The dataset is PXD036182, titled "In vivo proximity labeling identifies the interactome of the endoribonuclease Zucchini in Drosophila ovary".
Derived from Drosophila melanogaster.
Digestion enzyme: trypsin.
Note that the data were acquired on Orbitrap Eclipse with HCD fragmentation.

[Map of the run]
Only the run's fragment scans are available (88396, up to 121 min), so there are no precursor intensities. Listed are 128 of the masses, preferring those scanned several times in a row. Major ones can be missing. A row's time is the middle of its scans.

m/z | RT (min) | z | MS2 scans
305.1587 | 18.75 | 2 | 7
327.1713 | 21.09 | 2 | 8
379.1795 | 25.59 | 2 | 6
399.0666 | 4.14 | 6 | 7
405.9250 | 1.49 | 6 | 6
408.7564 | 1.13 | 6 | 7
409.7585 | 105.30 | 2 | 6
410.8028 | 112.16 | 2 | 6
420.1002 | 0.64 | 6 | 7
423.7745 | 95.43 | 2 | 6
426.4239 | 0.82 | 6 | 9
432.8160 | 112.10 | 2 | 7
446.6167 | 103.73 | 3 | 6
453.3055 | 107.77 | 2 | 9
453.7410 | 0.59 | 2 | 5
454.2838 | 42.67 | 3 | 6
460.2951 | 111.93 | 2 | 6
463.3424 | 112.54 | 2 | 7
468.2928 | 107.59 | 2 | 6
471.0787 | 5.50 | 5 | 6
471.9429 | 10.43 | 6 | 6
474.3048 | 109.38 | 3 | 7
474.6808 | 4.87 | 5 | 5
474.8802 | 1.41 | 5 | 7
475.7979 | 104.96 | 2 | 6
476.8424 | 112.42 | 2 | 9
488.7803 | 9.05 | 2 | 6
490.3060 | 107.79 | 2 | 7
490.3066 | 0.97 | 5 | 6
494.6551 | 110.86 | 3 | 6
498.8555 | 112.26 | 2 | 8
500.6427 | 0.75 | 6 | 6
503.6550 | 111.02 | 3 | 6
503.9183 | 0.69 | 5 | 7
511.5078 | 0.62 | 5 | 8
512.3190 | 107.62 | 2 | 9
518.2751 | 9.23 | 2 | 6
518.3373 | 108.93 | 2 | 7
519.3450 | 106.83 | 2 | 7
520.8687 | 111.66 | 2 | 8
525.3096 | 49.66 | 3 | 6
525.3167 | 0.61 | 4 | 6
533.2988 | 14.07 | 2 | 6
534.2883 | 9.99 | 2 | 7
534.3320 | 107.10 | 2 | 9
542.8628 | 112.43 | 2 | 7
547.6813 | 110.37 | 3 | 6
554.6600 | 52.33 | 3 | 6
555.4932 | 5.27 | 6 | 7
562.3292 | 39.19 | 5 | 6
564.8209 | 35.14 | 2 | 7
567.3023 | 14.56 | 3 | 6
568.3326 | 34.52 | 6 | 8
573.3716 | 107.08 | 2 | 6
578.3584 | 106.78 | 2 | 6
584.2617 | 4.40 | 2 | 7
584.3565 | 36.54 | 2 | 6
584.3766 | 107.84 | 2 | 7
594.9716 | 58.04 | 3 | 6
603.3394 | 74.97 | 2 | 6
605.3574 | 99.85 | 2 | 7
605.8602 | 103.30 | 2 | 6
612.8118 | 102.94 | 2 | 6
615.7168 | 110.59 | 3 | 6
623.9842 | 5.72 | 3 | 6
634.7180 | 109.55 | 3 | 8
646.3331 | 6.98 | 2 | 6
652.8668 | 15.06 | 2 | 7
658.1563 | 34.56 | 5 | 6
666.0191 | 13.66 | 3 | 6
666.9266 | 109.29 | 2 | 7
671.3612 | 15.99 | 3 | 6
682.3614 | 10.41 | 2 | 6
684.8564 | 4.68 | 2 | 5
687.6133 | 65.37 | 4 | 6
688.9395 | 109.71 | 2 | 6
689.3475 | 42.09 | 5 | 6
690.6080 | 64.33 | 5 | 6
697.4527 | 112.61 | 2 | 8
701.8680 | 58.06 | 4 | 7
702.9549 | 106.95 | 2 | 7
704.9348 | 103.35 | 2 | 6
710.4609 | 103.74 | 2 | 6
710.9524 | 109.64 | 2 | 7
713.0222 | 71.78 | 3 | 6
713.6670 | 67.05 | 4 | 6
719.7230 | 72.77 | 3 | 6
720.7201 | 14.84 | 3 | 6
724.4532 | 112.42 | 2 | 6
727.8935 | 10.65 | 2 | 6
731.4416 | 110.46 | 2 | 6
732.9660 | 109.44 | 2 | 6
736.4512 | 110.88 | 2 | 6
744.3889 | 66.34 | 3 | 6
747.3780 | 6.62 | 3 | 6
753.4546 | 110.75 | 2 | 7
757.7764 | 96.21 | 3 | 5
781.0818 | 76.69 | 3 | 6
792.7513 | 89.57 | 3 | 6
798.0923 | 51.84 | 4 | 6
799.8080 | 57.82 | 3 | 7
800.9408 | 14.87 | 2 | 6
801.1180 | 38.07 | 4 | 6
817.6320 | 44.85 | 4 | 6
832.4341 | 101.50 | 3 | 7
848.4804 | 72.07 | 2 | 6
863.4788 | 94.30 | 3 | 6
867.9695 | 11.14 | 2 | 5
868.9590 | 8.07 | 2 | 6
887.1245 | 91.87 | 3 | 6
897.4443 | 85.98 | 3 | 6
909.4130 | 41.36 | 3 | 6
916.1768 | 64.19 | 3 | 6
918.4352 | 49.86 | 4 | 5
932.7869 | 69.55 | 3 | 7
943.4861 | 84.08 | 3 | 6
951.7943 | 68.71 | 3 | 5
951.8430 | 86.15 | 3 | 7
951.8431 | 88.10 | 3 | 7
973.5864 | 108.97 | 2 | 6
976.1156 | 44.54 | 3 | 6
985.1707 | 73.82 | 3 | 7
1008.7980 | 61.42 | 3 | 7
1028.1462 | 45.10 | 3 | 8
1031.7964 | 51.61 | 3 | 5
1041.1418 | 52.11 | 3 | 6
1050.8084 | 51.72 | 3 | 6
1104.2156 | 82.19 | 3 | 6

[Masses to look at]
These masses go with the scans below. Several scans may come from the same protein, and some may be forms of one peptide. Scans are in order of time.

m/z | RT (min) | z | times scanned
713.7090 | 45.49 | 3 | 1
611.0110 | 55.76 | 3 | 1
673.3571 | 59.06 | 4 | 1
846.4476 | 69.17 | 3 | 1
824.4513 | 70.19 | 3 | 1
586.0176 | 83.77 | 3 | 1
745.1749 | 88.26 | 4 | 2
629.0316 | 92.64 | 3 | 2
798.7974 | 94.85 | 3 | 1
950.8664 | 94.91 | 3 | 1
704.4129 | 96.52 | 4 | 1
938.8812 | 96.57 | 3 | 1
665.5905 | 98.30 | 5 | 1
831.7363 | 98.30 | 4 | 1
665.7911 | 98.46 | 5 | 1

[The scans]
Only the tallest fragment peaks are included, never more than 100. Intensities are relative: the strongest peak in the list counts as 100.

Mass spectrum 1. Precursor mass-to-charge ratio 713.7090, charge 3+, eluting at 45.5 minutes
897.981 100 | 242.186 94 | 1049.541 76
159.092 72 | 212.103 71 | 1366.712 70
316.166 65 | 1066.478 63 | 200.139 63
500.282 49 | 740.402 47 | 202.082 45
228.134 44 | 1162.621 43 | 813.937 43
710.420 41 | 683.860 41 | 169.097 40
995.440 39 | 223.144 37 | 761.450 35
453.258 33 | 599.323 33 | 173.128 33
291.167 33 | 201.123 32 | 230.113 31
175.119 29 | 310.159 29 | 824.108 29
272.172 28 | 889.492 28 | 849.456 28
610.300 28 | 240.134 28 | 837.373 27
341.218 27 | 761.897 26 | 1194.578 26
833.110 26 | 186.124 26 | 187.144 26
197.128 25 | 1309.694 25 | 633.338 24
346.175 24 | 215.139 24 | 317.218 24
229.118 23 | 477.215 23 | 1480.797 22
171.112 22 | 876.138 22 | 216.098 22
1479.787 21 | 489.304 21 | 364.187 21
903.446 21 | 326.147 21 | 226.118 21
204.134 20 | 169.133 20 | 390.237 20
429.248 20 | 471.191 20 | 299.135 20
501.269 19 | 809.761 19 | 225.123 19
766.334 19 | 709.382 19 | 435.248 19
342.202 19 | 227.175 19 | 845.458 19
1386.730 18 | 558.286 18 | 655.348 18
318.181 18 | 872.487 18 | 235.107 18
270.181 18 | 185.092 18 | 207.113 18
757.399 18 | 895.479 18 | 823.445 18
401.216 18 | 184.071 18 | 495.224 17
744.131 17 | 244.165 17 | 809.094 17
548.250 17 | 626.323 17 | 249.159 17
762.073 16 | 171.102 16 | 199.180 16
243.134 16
Ranking: {"AASNPAFLGFIC(cam)QSTQKAVK as its M+1 isotope": "very strong"}
Protein: HEAT repeat-containing protein 1 homolog (Heatr1, Q9VM75)
Matched peaks: 212.103 (b3-H2O) | 230.113 (b3) | 299.135 (int(SNP)) | 316.166 (int(PAF)) | 317.218 (y3) | 318.181 (int(FLG)) | 326.147 (b4-H2O) | 429.248 (int(PAFL)) | 495.224 (b6-NH3) | 633.338 (int(PAFLGF)) | 655.348 (y11^2+) | 683.860 (y12^2+) | 740.402 (y13^2+) | 761.450 (y7) | 813.937 (y14^2+) | 849.456 (y15^2+) | 872.487 (y8-NH3) | 897.981 (y16^2+) | 1049.541 (y9) | 1162.621 (y10) | 1309.694 (y11) | 1366.712 (y12) | 1479.787 (y13) | 1480.797 (y13 iso1)

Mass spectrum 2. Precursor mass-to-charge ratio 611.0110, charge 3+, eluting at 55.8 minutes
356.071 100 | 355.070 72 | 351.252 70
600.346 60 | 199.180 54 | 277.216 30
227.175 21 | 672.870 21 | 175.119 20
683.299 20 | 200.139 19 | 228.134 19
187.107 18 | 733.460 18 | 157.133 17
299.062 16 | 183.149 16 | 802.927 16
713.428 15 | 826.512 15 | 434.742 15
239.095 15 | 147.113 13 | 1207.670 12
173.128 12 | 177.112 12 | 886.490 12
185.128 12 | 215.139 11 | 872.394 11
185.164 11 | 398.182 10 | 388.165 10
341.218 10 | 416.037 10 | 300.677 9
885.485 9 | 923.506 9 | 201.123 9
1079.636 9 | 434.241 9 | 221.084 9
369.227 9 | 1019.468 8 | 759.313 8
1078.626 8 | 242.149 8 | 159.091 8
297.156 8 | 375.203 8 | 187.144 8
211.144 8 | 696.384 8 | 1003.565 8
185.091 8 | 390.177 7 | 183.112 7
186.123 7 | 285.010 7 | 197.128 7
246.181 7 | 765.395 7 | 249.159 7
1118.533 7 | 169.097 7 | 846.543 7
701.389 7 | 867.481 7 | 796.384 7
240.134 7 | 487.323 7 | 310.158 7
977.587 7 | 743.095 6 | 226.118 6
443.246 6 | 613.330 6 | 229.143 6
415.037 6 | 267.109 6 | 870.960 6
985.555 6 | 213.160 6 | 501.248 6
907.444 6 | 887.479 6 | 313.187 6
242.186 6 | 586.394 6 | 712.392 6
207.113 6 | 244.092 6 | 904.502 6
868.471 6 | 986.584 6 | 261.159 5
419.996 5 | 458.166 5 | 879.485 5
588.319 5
Ranking: {"ILPYHETMIFVQIVK": "very strong"}
Protein: HEAT repeat-containing protein 1 homolog (Heatr1, Q9VM75)
Matched peaks: 147.113 (y1) | 199.180 (a2) | 227.175 (b2) | 246.181 (y2) | 487.323 (y4) | 586.394 (y5) | 672.870 (y11^2+) | 733.460 (y6) | 802.927 (y13^2+) | 846.543 (y7) | 977.587 (y8) | 1078.626 (y9) | 1079.636 (y9 iso1) | 1207.670 (y10)

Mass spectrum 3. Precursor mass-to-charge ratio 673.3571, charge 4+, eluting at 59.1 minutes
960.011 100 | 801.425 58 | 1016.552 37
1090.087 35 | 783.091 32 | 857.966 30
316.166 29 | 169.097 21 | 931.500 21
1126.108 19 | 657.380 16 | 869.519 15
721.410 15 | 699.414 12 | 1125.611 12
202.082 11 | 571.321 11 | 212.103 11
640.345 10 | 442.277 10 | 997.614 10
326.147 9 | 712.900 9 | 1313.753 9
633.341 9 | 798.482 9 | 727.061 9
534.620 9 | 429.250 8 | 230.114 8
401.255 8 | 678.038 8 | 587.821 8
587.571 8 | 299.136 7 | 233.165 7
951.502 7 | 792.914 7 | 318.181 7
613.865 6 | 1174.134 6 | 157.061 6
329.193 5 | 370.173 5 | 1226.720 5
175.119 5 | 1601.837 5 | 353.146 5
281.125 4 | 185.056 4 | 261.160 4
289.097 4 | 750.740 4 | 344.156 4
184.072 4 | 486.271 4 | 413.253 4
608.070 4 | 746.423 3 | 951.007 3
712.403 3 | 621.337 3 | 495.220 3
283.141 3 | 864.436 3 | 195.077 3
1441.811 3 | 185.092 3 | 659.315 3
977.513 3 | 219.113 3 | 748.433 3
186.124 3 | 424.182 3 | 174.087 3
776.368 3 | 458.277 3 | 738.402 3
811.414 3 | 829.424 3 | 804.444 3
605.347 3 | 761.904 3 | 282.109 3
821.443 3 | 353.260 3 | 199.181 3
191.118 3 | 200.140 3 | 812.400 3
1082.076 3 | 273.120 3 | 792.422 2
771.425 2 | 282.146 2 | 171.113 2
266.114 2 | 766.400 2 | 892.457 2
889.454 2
Ranking: {"AASNPAFLGFIC(cam)QSTQKAVKELGPR": "very strong"}
Protein: HEAT repeat-containing protein 1 homolog (Heatr1, Q9VM75)
Matched peaks: 169.097 (int(PA)) | 171.113 (int(LG)) | 174.087 (int(SN-CO)) | 175.119 (y1) | 184.072 (int(SN-H2O)) | 191.118 (int(AF-CO)) | 200.140 (int(KA)) | 202.082 (int(SN)) | 212.103 (b3-H2O) | 219.113 (int(AF)) | 230.114 (b3) | 233.165 (int(FL-CO)) | 261.160 (int(FL)) | 273.120 (int(ASN)) | 281.125 (int(SNP-H2O)) | 283.141 (int(NPA)) | 289.097 (int(C(cam)Q)) | 299.136 (int(SNP)) | 316.166 (int(PAF)) | 318.181 (int(FLG)) | 326.147 (b4-H2O) | 329.193 (y3) | 344.156 (b4) | 370.173 (int(ASNP)) | 424.182 (b5-NH3) | 429.250 (int(PAFL)) | 442.277 (y4) | 486.271 (int(PAFLG)) | 495.220 (b6-NH3) | 534.620 (y14^3+) | 571.321 (y5) | 605.347 (y11-NH3^2+) | 613.865 (y11^2+) | 621.337 (y16^3+) | 633.341 (int(PAFLGF)) | 640.345 (y17^3+) | 657.380 (y12^2+) | 659.315 (b7) | 678.038 (y18^3+) | 699.414 (y6) | 712.403 (y13-H2O^2+) | 712.900 (y13-NH3^2+) | 721.410 (y13^2+) | 727.061 (y19^3+) | 750.740 (y20^3+) | 783.091 (y21^3+) | 792.422 (y14-H2O^2+) | 792.914 (y14-NH3^2+) | 798.482 (y7) | 801.425 (y14^2+) | 811.414 (b9-H2O) | 812.400 (b9-NH3) | 829.424 (b9) | 857.966 (y15^2+) | 869.519 (y8) | 931.500 (y16^2+) | 951.007 (y17-H2O^2+) | 951.502 (y17-NH3^2+) | 960.011 (y17^2+) | 997.614 (y9) | 1016.552 (y18^2+) | 1090.087 (y19^2+) | 1125.611 (y20^2+) | 1126.108 (y20^2+ iso1) | 1174.134 (y21^2+) | 1226.720 (y11) | 1313.753 (y12) | 1441.811 (y13) | 1601.837 (y14)

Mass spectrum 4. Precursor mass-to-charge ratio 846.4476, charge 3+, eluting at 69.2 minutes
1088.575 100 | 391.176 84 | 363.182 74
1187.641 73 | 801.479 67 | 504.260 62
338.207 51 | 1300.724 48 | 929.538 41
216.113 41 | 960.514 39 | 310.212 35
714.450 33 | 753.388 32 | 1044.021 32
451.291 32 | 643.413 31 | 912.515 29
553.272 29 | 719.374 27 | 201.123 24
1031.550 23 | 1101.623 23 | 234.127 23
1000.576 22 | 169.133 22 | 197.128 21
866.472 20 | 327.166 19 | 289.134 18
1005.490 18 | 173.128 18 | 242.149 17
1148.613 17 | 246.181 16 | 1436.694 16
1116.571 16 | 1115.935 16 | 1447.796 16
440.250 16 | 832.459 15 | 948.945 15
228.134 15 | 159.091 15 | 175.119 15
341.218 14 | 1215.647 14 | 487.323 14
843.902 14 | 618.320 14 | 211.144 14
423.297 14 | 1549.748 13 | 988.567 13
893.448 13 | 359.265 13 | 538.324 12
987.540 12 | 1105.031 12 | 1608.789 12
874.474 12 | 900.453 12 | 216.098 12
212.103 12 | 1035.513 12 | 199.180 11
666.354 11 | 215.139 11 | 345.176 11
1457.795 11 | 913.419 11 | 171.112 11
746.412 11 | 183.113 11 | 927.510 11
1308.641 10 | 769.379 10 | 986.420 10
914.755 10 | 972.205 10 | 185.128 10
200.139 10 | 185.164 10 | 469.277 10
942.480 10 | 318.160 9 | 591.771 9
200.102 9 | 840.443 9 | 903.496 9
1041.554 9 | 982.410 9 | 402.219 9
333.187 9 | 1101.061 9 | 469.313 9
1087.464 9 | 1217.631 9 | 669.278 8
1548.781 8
Ranking: {"(pyro)-QLILSSLLHC(cam)C(cam)QTAQSAGVQLVK": "very strong"}
Protein: HEAT repeat-containing protein 1 homolog (Heatr1, Q9VM75)
Matched peaks: 197.128 (a2) | 216.098 (int(SAG)) | 228.134 (int(AGV)) | 246.181 (y2) | 310.212 (a3) | 338.207 (b3) | 341.218 (int(VQL)) | 359.265 (y3) | 423.297 (a4) | 451.291 (b4) | 469.313 (y4-H2O) | 487.323 (y4) | 538.324 (b5) | 643.413 (y6) | 714.450 (y7) | 769.379 (b13^2+) | 801.479 (y8) | 840.443 (parent-H2O^3+) | 843.902 (y15^2+) | 900.453 (y16^2+) | 912.515 (y9-NH3) | 929.538 (y9) | 1000.576 (y10) | 1035.513 (y19-NH3^2+) | 1044.021 (y19^2+) | 1101.623 (y11) | 1148.613 (b10) | 1308.641 (b11) | 1436.694 (b12) | 1549.748 (y14) | 1608.789 (b14)

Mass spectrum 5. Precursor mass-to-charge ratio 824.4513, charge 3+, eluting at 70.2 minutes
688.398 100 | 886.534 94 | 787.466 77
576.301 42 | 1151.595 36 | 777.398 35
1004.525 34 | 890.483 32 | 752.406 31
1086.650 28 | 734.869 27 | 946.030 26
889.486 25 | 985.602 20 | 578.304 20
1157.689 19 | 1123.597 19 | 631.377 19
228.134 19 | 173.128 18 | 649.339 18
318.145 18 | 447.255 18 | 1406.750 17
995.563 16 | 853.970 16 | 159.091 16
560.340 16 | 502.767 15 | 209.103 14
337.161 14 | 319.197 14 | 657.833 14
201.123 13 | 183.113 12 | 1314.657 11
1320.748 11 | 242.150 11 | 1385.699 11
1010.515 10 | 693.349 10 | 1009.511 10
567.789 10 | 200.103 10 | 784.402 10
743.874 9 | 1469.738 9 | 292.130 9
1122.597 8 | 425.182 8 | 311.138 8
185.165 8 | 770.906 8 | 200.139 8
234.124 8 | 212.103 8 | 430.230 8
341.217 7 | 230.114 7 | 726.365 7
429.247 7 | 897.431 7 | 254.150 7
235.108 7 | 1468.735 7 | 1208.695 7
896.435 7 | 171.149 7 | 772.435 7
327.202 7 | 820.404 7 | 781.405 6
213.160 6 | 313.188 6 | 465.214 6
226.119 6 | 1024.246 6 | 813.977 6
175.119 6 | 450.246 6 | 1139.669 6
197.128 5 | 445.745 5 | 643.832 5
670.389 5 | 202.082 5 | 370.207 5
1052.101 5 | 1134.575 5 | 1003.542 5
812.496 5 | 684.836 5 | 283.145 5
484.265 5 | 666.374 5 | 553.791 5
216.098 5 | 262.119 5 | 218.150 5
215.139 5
Ranking: {"AHQLQAQINFYATVVVGALQTAK": "very strong"}
Protein: HEAT repeat-containing protein 1 homolog (Heatr1, Q9VM75)
Matched peaks: 200.103 (int(QA)) | 200.139 (y2-H2O) | 201.123 (y2-NH3) | 209.103 (b2) | 212.103 (int(QT-H2O)) | 218.150 (y2) | 228.134 (int(IN)) | 230.114 (int(QT)) | 234.124 (int(NF-CO)) | 235.108 (int(YA)) | 242.150 (int(QL)) | 262.119 (int(NF)) | 283.145 (int(FY-CO)) | 311.138 (int(FY)) | 313.188 (int(LQA)) | 319.197 (y3) | 327.202 (int(VVGA)) | 337.161 (b3) | 341.217 (int(VGAL)) | 370.207 (int(QLQ)) | 425.182 (int(NFY)) | 429.247 (y4-H2O) | 430.230 (y4-NH3) | 445.745 (b8^2+) | 447.255 (y4) | 450.246 (b4) | 502.767 (b9^2+) | 560.340 (y5) | 567.789 (b10-NH3^2+) | 576.301 (b10^2+) | 578.304 (b5) | 631.377 (y6) | 649.339 (b6) | 657.833 (b11^2+) | 670.389 (y7-H2O) | 684.836 (b12-NH3^2+) | 688.398 (y7) | 693.349 (b12^2+) | 734.869 (b13-H2O^2+) | 743.874 (b13^2+) | 777.398 (b7) | 784.402 (b14-H2O^2+) | 787.466 (y8) | 886.534 (y9) | 890.483 (b8) | 985.602 (y10) | 1004.525 (b9) | 1086.650 (y11) | 1123.597 (a10) | 1134.575 (b10-NH3) | 1139.669 (y12-H2O) | 1151.595 (b10) | 1157.689 (y12) | 1314.657 (b11) | 1320.748 (y13) | 1385.699 (b12) | 1468.735 (b13-H2O) | 1469.738 (b13-H2O iso1)

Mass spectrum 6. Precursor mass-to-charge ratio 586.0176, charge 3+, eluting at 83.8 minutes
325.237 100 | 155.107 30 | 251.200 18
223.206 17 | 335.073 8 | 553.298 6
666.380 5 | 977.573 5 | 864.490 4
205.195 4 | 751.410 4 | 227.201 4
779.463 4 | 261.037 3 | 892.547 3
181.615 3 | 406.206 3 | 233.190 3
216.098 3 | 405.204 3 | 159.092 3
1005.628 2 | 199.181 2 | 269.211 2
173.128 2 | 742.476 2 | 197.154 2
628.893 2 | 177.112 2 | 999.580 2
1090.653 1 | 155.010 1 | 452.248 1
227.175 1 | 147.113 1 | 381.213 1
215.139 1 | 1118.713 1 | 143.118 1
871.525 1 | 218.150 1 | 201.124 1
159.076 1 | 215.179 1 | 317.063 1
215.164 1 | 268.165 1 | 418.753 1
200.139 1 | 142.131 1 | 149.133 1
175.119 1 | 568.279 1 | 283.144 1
Ranking: {"ASQLTHLLLLLTAYAK": "very strong"}
Protein: HEAT repeat-containing protein 1 homolog (Heatr1, Q9VM75)
Matched peaks: 147.113 (y1) | 159.076 (b2) | 200.139 (y2-H2O) | 201.124 (y2-NH3) | 218.150 (y2) | 381.213 (y3) | 452.248 (y4) | 553.298 (y5) | 666.380 (y6) | 751.410 (b7) | 779.463 (y7) | 864.490 (b8) | 892.547 (y8) | 977.573 (b9) | 1005.628 (y9) | 1090.653 (b10) | 1118.713 (y10)

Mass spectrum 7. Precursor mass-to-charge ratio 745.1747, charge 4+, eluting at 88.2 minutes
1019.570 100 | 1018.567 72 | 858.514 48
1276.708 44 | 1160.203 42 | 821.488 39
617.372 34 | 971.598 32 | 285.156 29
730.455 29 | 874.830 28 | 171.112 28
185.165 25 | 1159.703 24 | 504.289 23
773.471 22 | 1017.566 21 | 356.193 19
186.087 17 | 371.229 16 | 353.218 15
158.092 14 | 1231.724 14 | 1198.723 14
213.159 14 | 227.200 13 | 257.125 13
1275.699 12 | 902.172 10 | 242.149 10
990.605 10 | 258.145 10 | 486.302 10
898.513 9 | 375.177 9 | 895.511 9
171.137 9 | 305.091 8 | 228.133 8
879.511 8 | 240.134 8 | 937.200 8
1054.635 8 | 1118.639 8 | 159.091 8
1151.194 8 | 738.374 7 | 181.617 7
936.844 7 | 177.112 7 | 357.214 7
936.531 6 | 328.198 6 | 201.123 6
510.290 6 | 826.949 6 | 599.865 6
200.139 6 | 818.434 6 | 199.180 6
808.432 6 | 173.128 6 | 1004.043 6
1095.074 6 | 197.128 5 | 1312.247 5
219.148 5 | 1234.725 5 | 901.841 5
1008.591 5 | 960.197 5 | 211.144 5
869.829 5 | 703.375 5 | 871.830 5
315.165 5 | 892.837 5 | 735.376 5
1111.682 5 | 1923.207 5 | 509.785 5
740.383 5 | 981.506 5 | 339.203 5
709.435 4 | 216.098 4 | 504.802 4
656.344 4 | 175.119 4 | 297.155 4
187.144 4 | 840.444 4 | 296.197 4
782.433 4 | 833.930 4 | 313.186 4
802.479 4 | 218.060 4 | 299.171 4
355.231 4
Ranking: {"VANAC(cam)GSPLQTLRVQAINILQLISNRK": "very strong"}
Protein: HEAT repeat-containing protein 1 homolog (Heatr1, Q9VM75)
Matched peaks: 171.112 (b2) | 257.125 (int(ANA)) | 285.156 (b3) | 297.155 (int(ISN-H2O)) | 299.171 (int(VQA)) | 305.091 (int(C(cam)GS)) | 313.186 (int(QAI)) | 315.165 (int(ISN)) | 328.198 (a4) | 339.203 (int(PLQ)) | 355.231 (int(ILQ)) | 356.193 (b4) | 357.214 (y6-NH3^2+) | 486.302 (y8^2+) | 504.289 (y4) | 599.865 (y10^2+) | 617.372 (y5) | 709.435 (int(PLQTLR)) | 730.455 (y6) | 773.471 (y20^3+) | 802.479 (y21^3+) | 821.488 (y22^3+) | 833.930 (b16^2+) | 858.514 (y7) | 874.830 (y23^3+) | 898.513 (y24^3+) | 936.531 (y25^3+) | 960.197 (y26^3+) | 971.598 (y8) | 990.605 (y17^2+) | 1004.043 (b19^2+) | 1054.635 (y18^2+) | 1151.194 (y20-NH3^2+) | 1159.703 (y20^2+) | 1160.203 (y20^2+ iso1) | 1198.723 (y10) | 1231.724 (y22^2+)

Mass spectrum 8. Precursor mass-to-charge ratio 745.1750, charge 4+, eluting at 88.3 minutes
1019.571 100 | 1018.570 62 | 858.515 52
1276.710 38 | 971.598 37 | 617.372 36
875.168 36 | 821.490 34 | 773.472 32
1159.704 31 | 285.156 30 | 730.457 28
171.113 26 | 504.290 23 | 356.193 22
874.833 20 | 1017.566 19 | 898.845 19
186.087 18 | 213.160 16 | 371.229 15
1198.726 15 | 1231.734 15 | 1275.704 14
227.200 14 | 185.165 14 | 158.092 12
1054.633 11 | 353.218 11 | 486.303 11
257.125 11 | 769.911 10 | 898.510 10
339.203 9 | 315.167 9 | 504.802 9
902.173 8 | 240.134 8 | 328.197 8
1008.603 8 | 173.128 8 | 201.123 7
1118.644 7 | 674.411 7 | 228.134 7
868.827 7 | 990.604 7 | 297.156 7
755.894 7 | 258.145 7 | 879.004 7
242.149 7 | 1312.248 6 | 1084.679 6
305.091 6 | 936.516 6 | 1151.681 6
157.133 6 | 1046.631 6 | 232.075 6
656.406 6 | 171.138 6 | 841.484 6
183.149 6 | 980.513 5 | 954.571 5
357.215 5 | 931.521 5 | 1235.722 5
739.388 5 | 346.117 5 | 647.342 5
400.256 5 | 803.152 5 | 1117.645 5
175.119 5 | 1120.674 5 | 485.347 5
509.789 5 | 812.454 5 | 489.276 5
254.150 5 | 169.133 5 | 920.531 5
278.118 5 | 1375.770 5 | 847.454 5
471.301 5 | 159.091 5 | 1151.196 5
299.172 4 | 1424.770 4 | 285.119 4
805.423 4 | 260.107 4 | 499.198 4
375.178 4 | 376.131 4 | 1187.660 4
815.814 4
Same precursor as scan 7 and at about the same time. Recurring here: that scan's y17^2+, y18^2+, y20^2+, y20^3+, y22^2+, y22^3+, y23^3+ and y24^3+.
Ranking: {"VANAC(cam)GSPLQTLRVQAINILQLISNRK": "very strong"}
Protein: HEAT repeat-containing protein 1 homolog (Heatr1, Q9VM75)
Matched peaks: 171.113 (b2) | 257.125 (int(ANA)) | 285.156 (b3) | 297.156 (int(ISN-H2O)) | 299.172 (int(VQA)) | 305.091 (int(C(cam)GS)) | 315.167 (int(ISN)) | 328.197 (a4) | 339.203 (int(PLQ)) | 346.117 (int(NAC(cam))) | 356.193 (b4) | 357.215 (y6-NH3^2+) | 376.131 (int(AC(cam)GS)) | 486.303 (y8^2+) | 499.198 (b5-NH3) | 504.290 (y4) | 617.372 (y5) | 656.406 (y11^2+) | 730.457 (y6) | 773.472 (y20^3+) | 821.490 (y22^3+) | 841.484 (y7-NH3) | 858.515 (y7) | 874.833 (y23^3+) | 875.168 (y23^3+ iso1) | 898.510 (y24^3+) | 898.845 (y24^3+ iso1) | 954.571 (y8-NH3) | 971.598 (y8) | 990.604 (y17^2+) | 1054.633 (y18^2+) | 1084.679 (y9) | 1151.196 (y20-NH3^2+) | 1159.704 (y20^2+) | 1198.726 (y10) | 1231.734 (y22^2+)

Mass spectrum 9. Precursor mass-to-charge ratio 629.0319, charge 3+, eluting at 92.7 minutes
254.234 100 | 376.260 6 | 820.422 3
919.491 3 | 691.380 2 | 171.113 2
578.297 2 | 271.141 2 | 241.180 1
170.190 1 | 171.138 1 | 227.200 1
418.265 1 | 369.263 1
Ranking: {"AVVGNVVLTLVEIC(cam)ASLK": "strong"}
Protein: HEAT repeat-containing protein 1 homolog (Heatr1, Q9VM75)
Matched peaks: 171.113 (b2) | 418.265 (y4) | 578.297 (y5) | 691.380 (y6) | 820.422 (y7) | 919.491 (y8)

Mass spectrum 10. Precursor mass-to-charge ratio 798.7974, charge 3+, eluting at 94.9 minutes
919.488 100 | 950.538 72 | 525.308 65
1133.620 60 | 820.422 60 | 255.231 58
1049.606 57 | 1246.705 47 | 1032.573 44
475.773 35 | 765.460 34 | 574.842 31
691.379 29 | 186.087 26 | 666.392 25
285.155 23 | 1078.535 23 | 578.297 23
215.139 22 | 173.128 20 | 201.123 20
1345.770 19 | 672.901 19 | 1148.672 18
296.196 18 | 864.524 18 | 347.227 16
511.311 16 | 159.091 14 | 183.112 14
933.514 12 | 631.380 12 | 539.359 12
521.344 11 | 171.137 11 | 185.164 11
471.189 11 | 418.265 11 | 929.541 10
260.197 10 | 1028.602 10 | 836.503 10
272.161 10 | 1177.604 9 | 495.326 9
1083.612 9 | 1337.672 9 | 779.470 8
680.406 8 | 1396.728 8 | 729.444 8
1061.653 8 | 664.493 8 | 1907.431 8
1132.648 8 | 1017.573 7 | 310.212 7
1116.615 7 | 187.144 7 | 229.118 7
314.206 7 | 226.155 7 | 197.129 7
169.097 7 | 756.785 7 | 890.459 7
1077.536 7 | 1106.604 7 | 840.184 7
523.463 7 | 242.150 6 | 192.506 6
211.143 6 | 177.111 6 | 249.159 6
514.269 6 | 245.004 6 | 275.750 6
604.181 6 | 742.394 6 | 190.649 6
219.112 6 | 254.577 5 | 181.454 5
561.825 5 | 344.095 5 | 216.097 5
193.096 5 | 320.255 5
Compared with scan 9, the neutral mass is about 509.30 Da heavier. Recurring here: scan 9's y4, y5, y6, y7 and y8. Moved by the same mass: scan 9's b2 to 680.406 (b7 here).
Ranking: {"ANVPKAVVGNVVLTLVEIC(cam)ASLK": "very strong"}
Protein: HEAT repeat-containing protein 1 homolog (Heatr1, Q9VM75)
Matched peaks: 186.087 (b2) | 187.144 (int(LT-CO)) | 197.129 (int(VP)) | 201.123 (y4-NH3^2+) | 215.139 (int(LT)) | 226.155 (int(PK)) | 229.118 (int(VE)) | 260.197 (y2) | 272.161 (int(ASL)) | 285.155 (b3) | 296.196 (int(VLT-H2O)) | 314.206 (int(VLT)) | 347.227 (y3) | 418.265 (y4) | 475.773 (b10^2+) | 495.326 (int(PKAVV)) | 525.308 (b11^2+) | 574.842 (b12^2+) | 578.297 (y5) | 631.380 (b13^2+) | 672.901 (b14-H2O^2+) | 680.406 (b7) | 691.379 (y6) | 729.444 (b15-H2O^2+) | 779.470 (b8) | 820.422 (y7) | 836.503 (b9) | 919.488 (y8) | 933.514 (b10-NH3) | 950.538 (b10) | 1032.573 (y9) | 1049.606 (b11) | 1133.620 (y10) | 1148.672 (b12) | 1246.705 (y11) | 1345.770 (y12)

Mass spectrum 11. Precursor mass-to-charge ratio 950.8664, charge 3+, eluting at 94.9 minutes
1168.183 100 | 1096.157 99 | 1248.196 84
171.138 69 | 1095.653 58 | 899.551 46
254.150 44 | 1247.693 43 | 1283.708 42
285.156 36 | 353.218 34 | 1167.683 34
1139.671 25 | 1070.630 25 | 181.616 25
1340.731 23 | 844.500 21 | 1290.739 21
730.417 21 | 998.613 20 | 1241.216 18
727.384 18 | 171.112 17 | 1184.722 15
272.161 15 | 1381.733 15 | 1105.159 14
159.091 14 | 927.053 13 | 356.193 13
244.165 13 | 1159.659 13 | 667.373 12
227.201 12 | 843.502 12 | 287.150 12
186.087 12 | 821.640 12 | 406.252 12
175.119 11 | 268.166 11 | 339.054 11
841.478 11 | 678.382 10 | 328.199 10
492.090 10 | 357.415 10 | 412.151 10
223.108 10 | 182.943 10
Compared with scan 7, this peptide measures about 127.09 Da lighter. The peaks in common include scan 7's b2, b3 and b4. Moved by the same mass, divided by the ion's charge: scan 7's y17^2+ to 927.053 (y16^2+ here), y20^2+ to 1096.157 (y19^2+ here), y22^2+ to 1168.183 (y21^2+ here).
Ranking: {"VANAC(cam)GSPLQTLRVQ(deam)AINILQLISNR": "weak", "VANAC(cam)GSPLQTLRVQAINILQLISNR as its M+1 isotope": "very weak"}
The extra dalton could be deamidation or an isotope peak.
Protein: HEAT repeat-containing protein 1 homolog (Heatr1, Q9VM75)
Matched peaks under the best match: 171.112 (b2) | 175.119 (y1) | 186.087 (int(AN)) | 285.156 (b3) | 328.199 (a4) | 356.193 (b4) | 730.417 (y6) | 843.502 (y7) | 927.053 (y16^2+) | 1070.630 (y9) | 1096.157 (y19^2+) | 1139.671 (y20^2+) | 1159.659 (y21-NH3^2+) | 1168.183 (y21^2+) | 1248.196 (y22^2+) | 1283.708 (y23^2+) | 1340.731 (y24^2+)

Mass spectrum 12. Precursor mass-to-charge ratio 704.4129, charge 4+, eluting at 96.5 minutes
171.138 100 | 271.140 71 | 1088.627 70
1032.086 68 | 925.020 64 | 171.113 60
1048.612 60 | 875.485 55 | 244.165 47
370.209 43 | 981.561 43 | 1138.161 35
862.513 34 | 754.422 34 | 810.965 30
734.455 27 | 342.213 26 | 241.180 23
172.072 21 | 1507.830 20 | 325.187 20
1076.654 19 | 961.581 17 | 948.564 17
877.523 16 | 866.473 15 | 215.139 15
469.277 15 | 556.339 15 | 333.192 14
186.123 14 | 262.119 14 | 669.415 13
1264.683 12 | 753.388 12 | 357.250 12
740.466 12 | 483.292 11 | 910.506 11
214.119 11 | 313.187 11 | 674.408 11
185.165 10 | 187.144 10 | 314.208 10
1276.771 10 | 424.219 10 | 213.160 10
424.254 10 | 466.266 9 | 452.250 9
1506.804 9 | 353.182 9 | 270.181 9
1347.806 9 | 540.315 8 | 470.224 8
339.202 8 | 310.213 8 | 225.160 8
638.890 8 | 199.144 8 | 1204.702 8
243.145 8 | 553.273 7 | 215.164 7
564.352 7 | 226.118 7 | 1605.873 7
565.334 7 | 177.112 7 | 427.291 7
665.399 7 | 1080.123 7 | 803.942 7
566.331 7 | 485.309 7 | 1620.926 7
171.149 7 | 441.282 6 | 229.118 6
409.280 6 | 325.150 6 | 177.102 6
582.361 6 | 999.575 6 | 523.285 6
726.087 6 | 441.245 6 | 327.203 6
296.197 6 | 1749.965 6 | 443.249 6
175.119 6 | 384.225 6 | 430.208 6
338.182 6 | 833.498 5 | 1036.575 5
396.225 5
Against scan 9, the neutral mass is about 929.55 Da heavier. Recurring here: that scan's b2. Shifted by that mass: that scan's y4 to 1347.806 (y13 here), y5 to 1507.830 (y14 here), y6 to 1620.926 (y15 here), y7 to 1749.965 (y16 here).
Ranking: {"AVVGNVVLTLVEIC(cam)ASLKAHALAQLPK": "very strong"}
Protein: HEAT repeat-containing protein 1 homolog (Heatr1, Q9VM75)
Matched peaks: 171.113 (b2) | 171.149 (int(VV-CO)) | 172.072 (int(GN)) | 185.165 (int(VL-CO)) | 186.123 (int(NV-CO)) | 187.144 (int(LT-CO)) | 199.144 (int(VV)) | 213.160 (int(VL)) | 214.119 (int(NV)) | 215.139 (int(LT)) | 229.118 (int(VE)) | 244.165 (y2) | 270.181 (b3) | 271.140 (int(VGN)) | 296.197 (int(VLT-H2O)) | 313.187 (int(NVV)) | 314.208 (int(VLT)) | 327.203 (b4) | 339.202 (int(QLP)) | 357.250 (y3) | 370.209 (int(VVGN)) | 384.225 (int(ALAQ)) | 424.219 (b5-NH3) | 427.291 (int(VLTL)) | 441.245 (b5) | 443.249 (int(TLVE)) | 466.266 (y9-NH3^2+) | 485.309 (y4) | 523.285 (b6-NH3) | 540.315 (b6) | 556.339 (y5) | 638.890 (y12^2+) | 665.399 (y13-H2O^2+) | 674.408 (y13^2+) | 726.087 (y20^3+) | 734.455 (b8-H2O) | 740.466 (y7) | 754.422 (y14^2+) | 810.965 (y15^2+) | 866.473 (y16-H2O^2+) | 875.485 (y16^2+) | 877.523 (y8) | 925.020 (y17^2+) | 948.564 (y9) | 981.561 (y18^2+) | 1032.086 (y19^2+) | 1076.654 (y10) | 1080.123 (y20-NH3^2+) | 1088.627 (y20^2+) | 1138.161 (y21^2+) | 1276.771 (y12) | 1347.806 (y13) | 1507.830 (y14) | 1620.926 (y15) | 1749.965 (y16)

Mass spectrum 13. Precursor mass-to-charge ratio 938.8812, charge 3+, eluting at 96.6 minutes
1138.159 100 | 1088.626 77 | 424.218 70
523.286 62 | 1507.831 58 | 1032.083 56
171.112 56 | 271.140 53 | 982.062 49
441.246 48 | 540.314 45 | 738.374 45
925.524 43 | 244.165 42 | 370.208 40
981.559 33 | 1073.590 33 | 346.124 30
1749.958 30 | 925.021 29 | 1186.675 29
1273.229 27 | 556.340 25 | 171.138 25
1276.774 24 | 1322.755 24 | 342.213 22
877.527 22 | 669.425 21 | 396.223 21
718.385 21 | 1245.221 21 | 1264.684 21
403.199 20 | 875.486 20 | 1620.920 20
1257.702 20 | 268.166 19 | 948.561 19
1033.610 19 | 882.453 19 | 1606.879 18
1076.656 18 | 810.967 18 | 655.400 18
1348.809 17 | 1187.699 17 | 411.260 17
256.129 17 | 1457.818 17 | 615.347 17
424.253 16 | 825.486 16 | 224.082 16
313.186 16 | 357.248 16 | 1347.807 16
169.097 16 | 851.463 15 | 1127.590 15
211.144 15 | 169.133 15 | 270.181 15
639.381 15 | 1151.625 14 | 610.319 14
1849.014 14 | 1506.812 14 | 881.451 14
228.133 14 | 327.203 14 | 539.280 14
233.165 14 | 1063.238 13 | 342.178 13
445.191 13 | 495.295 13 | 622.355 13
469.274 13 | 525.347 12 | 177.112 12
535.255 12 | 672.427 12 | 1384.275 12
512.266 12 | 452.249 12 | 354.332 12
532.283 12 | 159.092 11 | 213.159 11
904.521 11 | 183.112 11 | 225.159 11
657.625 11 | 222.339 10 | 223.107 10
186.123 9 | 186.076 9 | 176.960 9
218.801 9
The same neutral mass as scan 12, at another charge and at about the same time. The peaks in common include scan 12's y15^2+, y16, y16^2+, y17^2+, y18^2+, y19^2+, y20^2+ and y21^2+.
Ranking: {"AVVGNVVLTLVEIC(cam)ASLKAHALAQLPK": "very strong"}
Protein: HEAT repeat-containing protein 1 homolog (Heatr1, Q9VM75)
Matched peaks: 171.112 (b2) | 211.144 (int(LP)) | 213.159 (int(VL)) | 244.165 (y2) | 270.181 (b3) | 271.140 (int(VGN)) | 313.186 (int(NVV)) | 327.203 (b4) | 357.248 (y3) | 370.208 (int(VVGN)) | 424.218 (b5-NH3) | 441.246 (b5) | 523.286 (b6-NH3) | 540.314 (b6) | 556.340 (y5) | 622.355 (b7-NH3) | 639.381 (b7) | 669.425 (y6) | 810.967 (y15^2+) | 875.486 (y16^2+) | 877.527 (y8) | 925.021 (y17^2+) | 925.524 (b18-NH3^2+) | 948.561 (y9) | 981.559 (y18^2+) | 982.062 (y18^2+ iso1) | 1032.083 (y19^2+) | 1073.590 (b21^2+) | 1076.656 (y10) | 1088.626 (y20^2+) | 1138.159 (y21^2+) | 1187.699 (y22^2+) | 1273.229 (y24^2+) | 1276.774 (y12) | 1322.755 (y25^2+) | 1347.807 (y13) | 1348.809 (y13 iso1) | 1507.831 (y14) | 1620.920 (y15) | 1749.958 (y16) | 1849.014 (y17)

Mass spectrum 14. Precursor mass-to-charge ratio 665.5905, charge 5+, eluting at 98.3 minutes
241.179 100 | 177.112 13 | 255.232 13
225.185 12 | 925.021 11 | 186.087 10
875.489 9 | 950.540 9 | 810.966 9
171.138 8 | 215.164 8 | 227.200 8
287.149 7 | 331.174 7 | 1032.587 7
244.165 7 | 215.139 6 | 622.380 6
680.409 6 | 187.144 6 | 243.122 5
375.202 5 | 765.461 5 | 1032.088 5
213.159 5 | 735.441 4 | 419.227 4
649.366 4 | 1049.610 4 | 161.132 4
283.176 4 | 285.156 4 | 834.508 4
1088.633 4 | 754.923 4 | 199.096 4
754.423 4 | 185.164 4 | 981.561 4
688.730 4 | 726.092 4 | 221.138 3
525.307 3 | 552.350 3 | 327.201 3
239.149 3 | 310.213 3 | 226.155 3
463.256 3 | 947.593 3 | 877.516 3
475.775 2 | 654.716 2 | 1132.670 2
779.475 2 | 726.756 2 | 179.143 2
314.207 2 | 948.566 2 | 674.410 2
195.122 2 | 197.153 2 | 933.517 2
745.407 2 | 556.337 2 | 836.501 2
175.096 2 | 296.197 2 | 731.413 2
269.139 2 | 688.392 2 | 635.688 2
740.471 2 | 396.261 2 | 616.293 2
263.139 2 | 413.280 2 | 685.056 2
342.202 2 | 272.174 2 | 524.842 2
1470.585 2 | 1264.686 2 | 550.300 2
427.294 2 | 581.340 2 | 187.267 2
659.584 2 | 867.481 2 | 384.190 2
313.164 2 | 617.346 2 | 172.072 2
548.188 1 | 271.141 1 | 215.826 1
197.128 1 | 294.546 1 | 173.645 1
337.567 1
Against scan 12, this peptide measures about 509.29 Da heavier. The peaks in common include that scan's y14^2+, y15^2+, y16^2+, y17^2+, y18^2+, y19^2+, y20^2+ and y20^3+. Shifted by that mass: scan 12's b2 to 680.409 (b7 here), b3 to 779.475 (b8 here), b4 to 836.501 (b9 here), b5 to 950.540 (b10 here), b6 to 1049.610 (b11 here).
Ranking: {"ANVPKAVVGNVVLTLVEIC(cam)ASLKAHALAQLPK": "very strong"}
Protein: HEAT repeat-containing protein 1 homolog (Heatr1, Q9VM75)
Matched peaks: 186.087 (b2) | 226.155 (y2-H2O) | 244.165 (y2) | 271.141 (int(VGN)) | 285.156 (b3) | 296.197 (int(VLT-H2O)) | 314.207 (int(VLT)) | 327.201 (int(AVVG)) | 342.202 (int(LVE)) | 396.261 (int(VPKA)) | 427.294 (int(VLTL)) | 475.775 (b10^2+) | 525.307 (b11^2+) | 552.350 (int(PKAVVG)) | 556.337 (y5) | 581.340 (b6) | 622.380 (b13-H2O^2+) | 654.716 (y18^3+) | 674.410 (y13^2+) | 680.409 (b7) | 688.392 (y19^3+) | 688.730 (y19^3+ iso1) | 726.092 (y20^3+) | 740.471 (y7) | 745.407 (y14-H2O^2+) | 754.423 (y14^2+) | 754.923 (y14^2+ iso1) | 779.475 (b8) | 810.966 (y15^2+) | 836.501 (b9) | 875.489 (y16^2+) | 877.516 (y8) | 925.021 (y17^2+) | 933.517 (b10-NH3) | 948.566 (y9) | 950.540 (b10) | 981.561 (y18^2+) | 1032.088 (y19^2+) | 1032.587 (b11-NH3) | 1049.610 (b11) | 1088.633 (y20^2+)

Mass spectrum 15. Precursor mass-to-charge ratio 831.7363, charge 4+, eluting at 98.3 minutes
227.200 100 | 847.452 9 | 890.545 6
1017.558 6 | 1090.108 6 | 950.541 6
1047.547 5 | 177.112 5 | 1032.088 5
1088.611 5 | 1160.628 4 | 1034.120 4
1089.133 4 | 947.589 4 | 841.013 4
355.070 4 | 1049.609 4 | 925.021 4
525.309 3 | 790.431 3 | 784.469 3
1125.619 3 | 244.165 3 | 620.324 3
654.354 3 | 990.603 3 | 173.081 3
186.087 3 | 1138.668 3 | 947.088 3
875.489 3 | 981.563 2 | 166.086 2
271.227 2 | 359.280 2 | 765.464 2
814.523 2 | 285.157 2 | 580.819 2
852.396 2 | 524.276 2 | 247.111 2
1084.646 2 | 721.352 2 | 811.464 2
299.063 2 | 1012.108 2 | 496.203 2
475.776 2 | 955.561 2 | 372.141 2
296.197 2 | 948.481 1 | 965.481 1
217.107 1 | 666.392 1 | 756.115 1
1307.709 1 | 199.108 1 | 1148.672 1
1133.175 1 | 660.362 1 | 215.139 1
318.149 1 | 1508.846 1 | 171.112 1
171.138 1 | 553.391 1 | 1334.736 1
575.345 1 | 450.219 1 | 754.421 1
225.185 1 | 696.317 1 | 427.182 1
The same neutral mass as scan 14, at another charge and at about the same time. Recurring here: that scan's b11, b11^2+, y2, y14^2+, y16^2+, y17^2+, y18^2+ and y19^2+.
Ranking: {"ANVPKAVVGNVVLTLVEIC(cam)ASLKAHALAQLPK": "strong"}
Protein: HEAT repeat-containing protein 1 homolog (Heatr1, Q9VM75)
Matched peaks: 186.087 (b2) | 244.165 (y2) | 285.157 (b3) | 475.776 (b10^2+) | 525.309 (b11^2+) | 754.421 (y14^2+) | 875.489 (y16^2+) | 925.021 (y17^2+) | 950.541 (b10) | 981.563 (y18^2+) | 1032.088 (y19^2+) | 1049.609 (b11) | 1148.672 (b12)

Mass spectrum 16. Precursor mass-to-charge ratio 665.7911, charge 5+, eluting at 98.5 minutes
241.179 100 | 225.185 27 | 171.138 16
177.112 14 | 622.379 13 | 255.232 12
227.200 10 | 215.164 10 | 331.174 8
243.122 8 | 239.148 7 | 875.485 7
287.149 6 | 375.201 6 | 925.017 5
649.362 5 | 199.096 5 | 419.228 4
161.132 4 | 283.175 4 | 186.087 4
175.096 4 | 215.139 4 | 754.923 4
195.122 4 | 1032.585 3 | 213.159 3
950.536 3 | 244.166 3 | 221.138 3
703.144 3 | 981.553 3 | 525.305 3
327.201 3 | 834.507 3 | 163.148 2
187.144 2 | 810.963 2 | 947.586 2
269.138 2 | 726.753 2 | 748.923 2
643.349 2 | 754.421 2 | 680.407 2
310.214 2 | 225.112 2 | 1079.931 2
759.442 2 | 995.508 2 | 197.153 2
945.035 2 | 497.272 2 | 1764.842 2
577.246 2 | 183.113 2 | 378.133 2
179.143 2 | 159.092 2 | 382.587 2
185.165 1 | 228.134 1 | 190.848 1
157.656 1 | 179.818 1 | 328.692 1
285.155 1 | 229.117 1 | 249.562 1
Ranking: {"ANVPKAVVGNVVLTLVEIC(cam)ASLKAHALAQLPK as its M+1 isotope": "strong"}
Protein: HEAT repeat-containing protein 1 homolog (Heatr1, Q9VM75)
Matched peaks: 186.087 (b2) | 244.166 (y2) | 285.155 (b3) | 525.305 (b11^2+) | 622.379 (b13-H2O^2+) | 680.407 (b7) | 754.421 (y14^2+) | 754.923 (y14^2+ iso1) | 810.963 (y15^2+) | 875.485 (y16^2+) | 925.017 (y17^2+) | 950.536 (b10) | 981.553 (y18^2+) | 1032.585 (b11-NH3)

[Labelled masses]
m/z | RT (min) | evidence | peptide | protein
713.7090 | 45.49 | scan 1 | AASNPAFLGFIC(cam)QSTQKAVK as its M+1 isotope | Heatr1
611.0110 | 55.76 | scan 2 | ILPYHETMIFVQIVK | Heatr1
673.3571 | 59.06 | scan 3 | AASNPAFLGFIC(cam)QSTQKAVKELGPR | Heatr1
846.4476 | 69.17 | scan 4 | (pyro)-QLILSSLLHC(cam)C(cam)QTAQSAGVQLVK | Heatr1
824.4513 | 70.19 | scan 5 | AHQLQAQINFYATVVVGALQTAK | Heatr1
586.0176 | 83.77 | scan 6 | ASQLTHLLLLLTAYAK | Heatr1
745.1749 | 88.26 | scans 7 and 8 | VANAC(cam)GSPLQTLRVQAINILQLISNRK | Heatr1
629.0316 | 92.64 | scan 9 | AVVGNVVLTLVEIC(cam)ASLK | Heatr1
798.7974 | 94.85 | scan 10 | ANVPKAVVGNVVLTLVEIC(cam)ASLK | Heatr1
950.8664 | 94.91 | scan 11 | VANAC(cam)GSPLQTLRVQ(deam)AINILQLISNR (uncertain) | Heatr1
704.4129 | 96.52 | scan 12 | AVVGNVVLTLVEIC(cam)ASLKAHALAQLPK | Heatr1
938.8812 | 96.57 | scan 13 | AVVGNVVLTLVEIC(cam)ASLKAHALAQLPK | Heatr1
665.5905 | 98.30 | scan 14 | ANVPKAVVGNVVLTLVEIC(cam)ASLKAHALAQLPK | Heatr1
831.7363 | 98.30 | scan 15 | ANVPKAVVGNVVLTLVEIC(cam)ASLKAHALAQLPK | Heatr1
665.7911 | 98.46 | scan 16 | ANVPKAVVGNVVLTLVEIC(cam)ASLKAHALAQLPK as its M+1 isotope | Heatr1

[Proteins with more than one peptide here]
- Scans 1, 2, 3, 4, 5, 6, 7, 8, 9, 10, 11, 12, 13, 14, 15 and 16: 12 peptides of HEAT repeat-containing protein 1 homolog (Heatr1, Q9VM75). These scans cover residues 136-150, 183-230, 699-714, 884-910, 1214-1236 and 1651-1682 of its 2096 residues.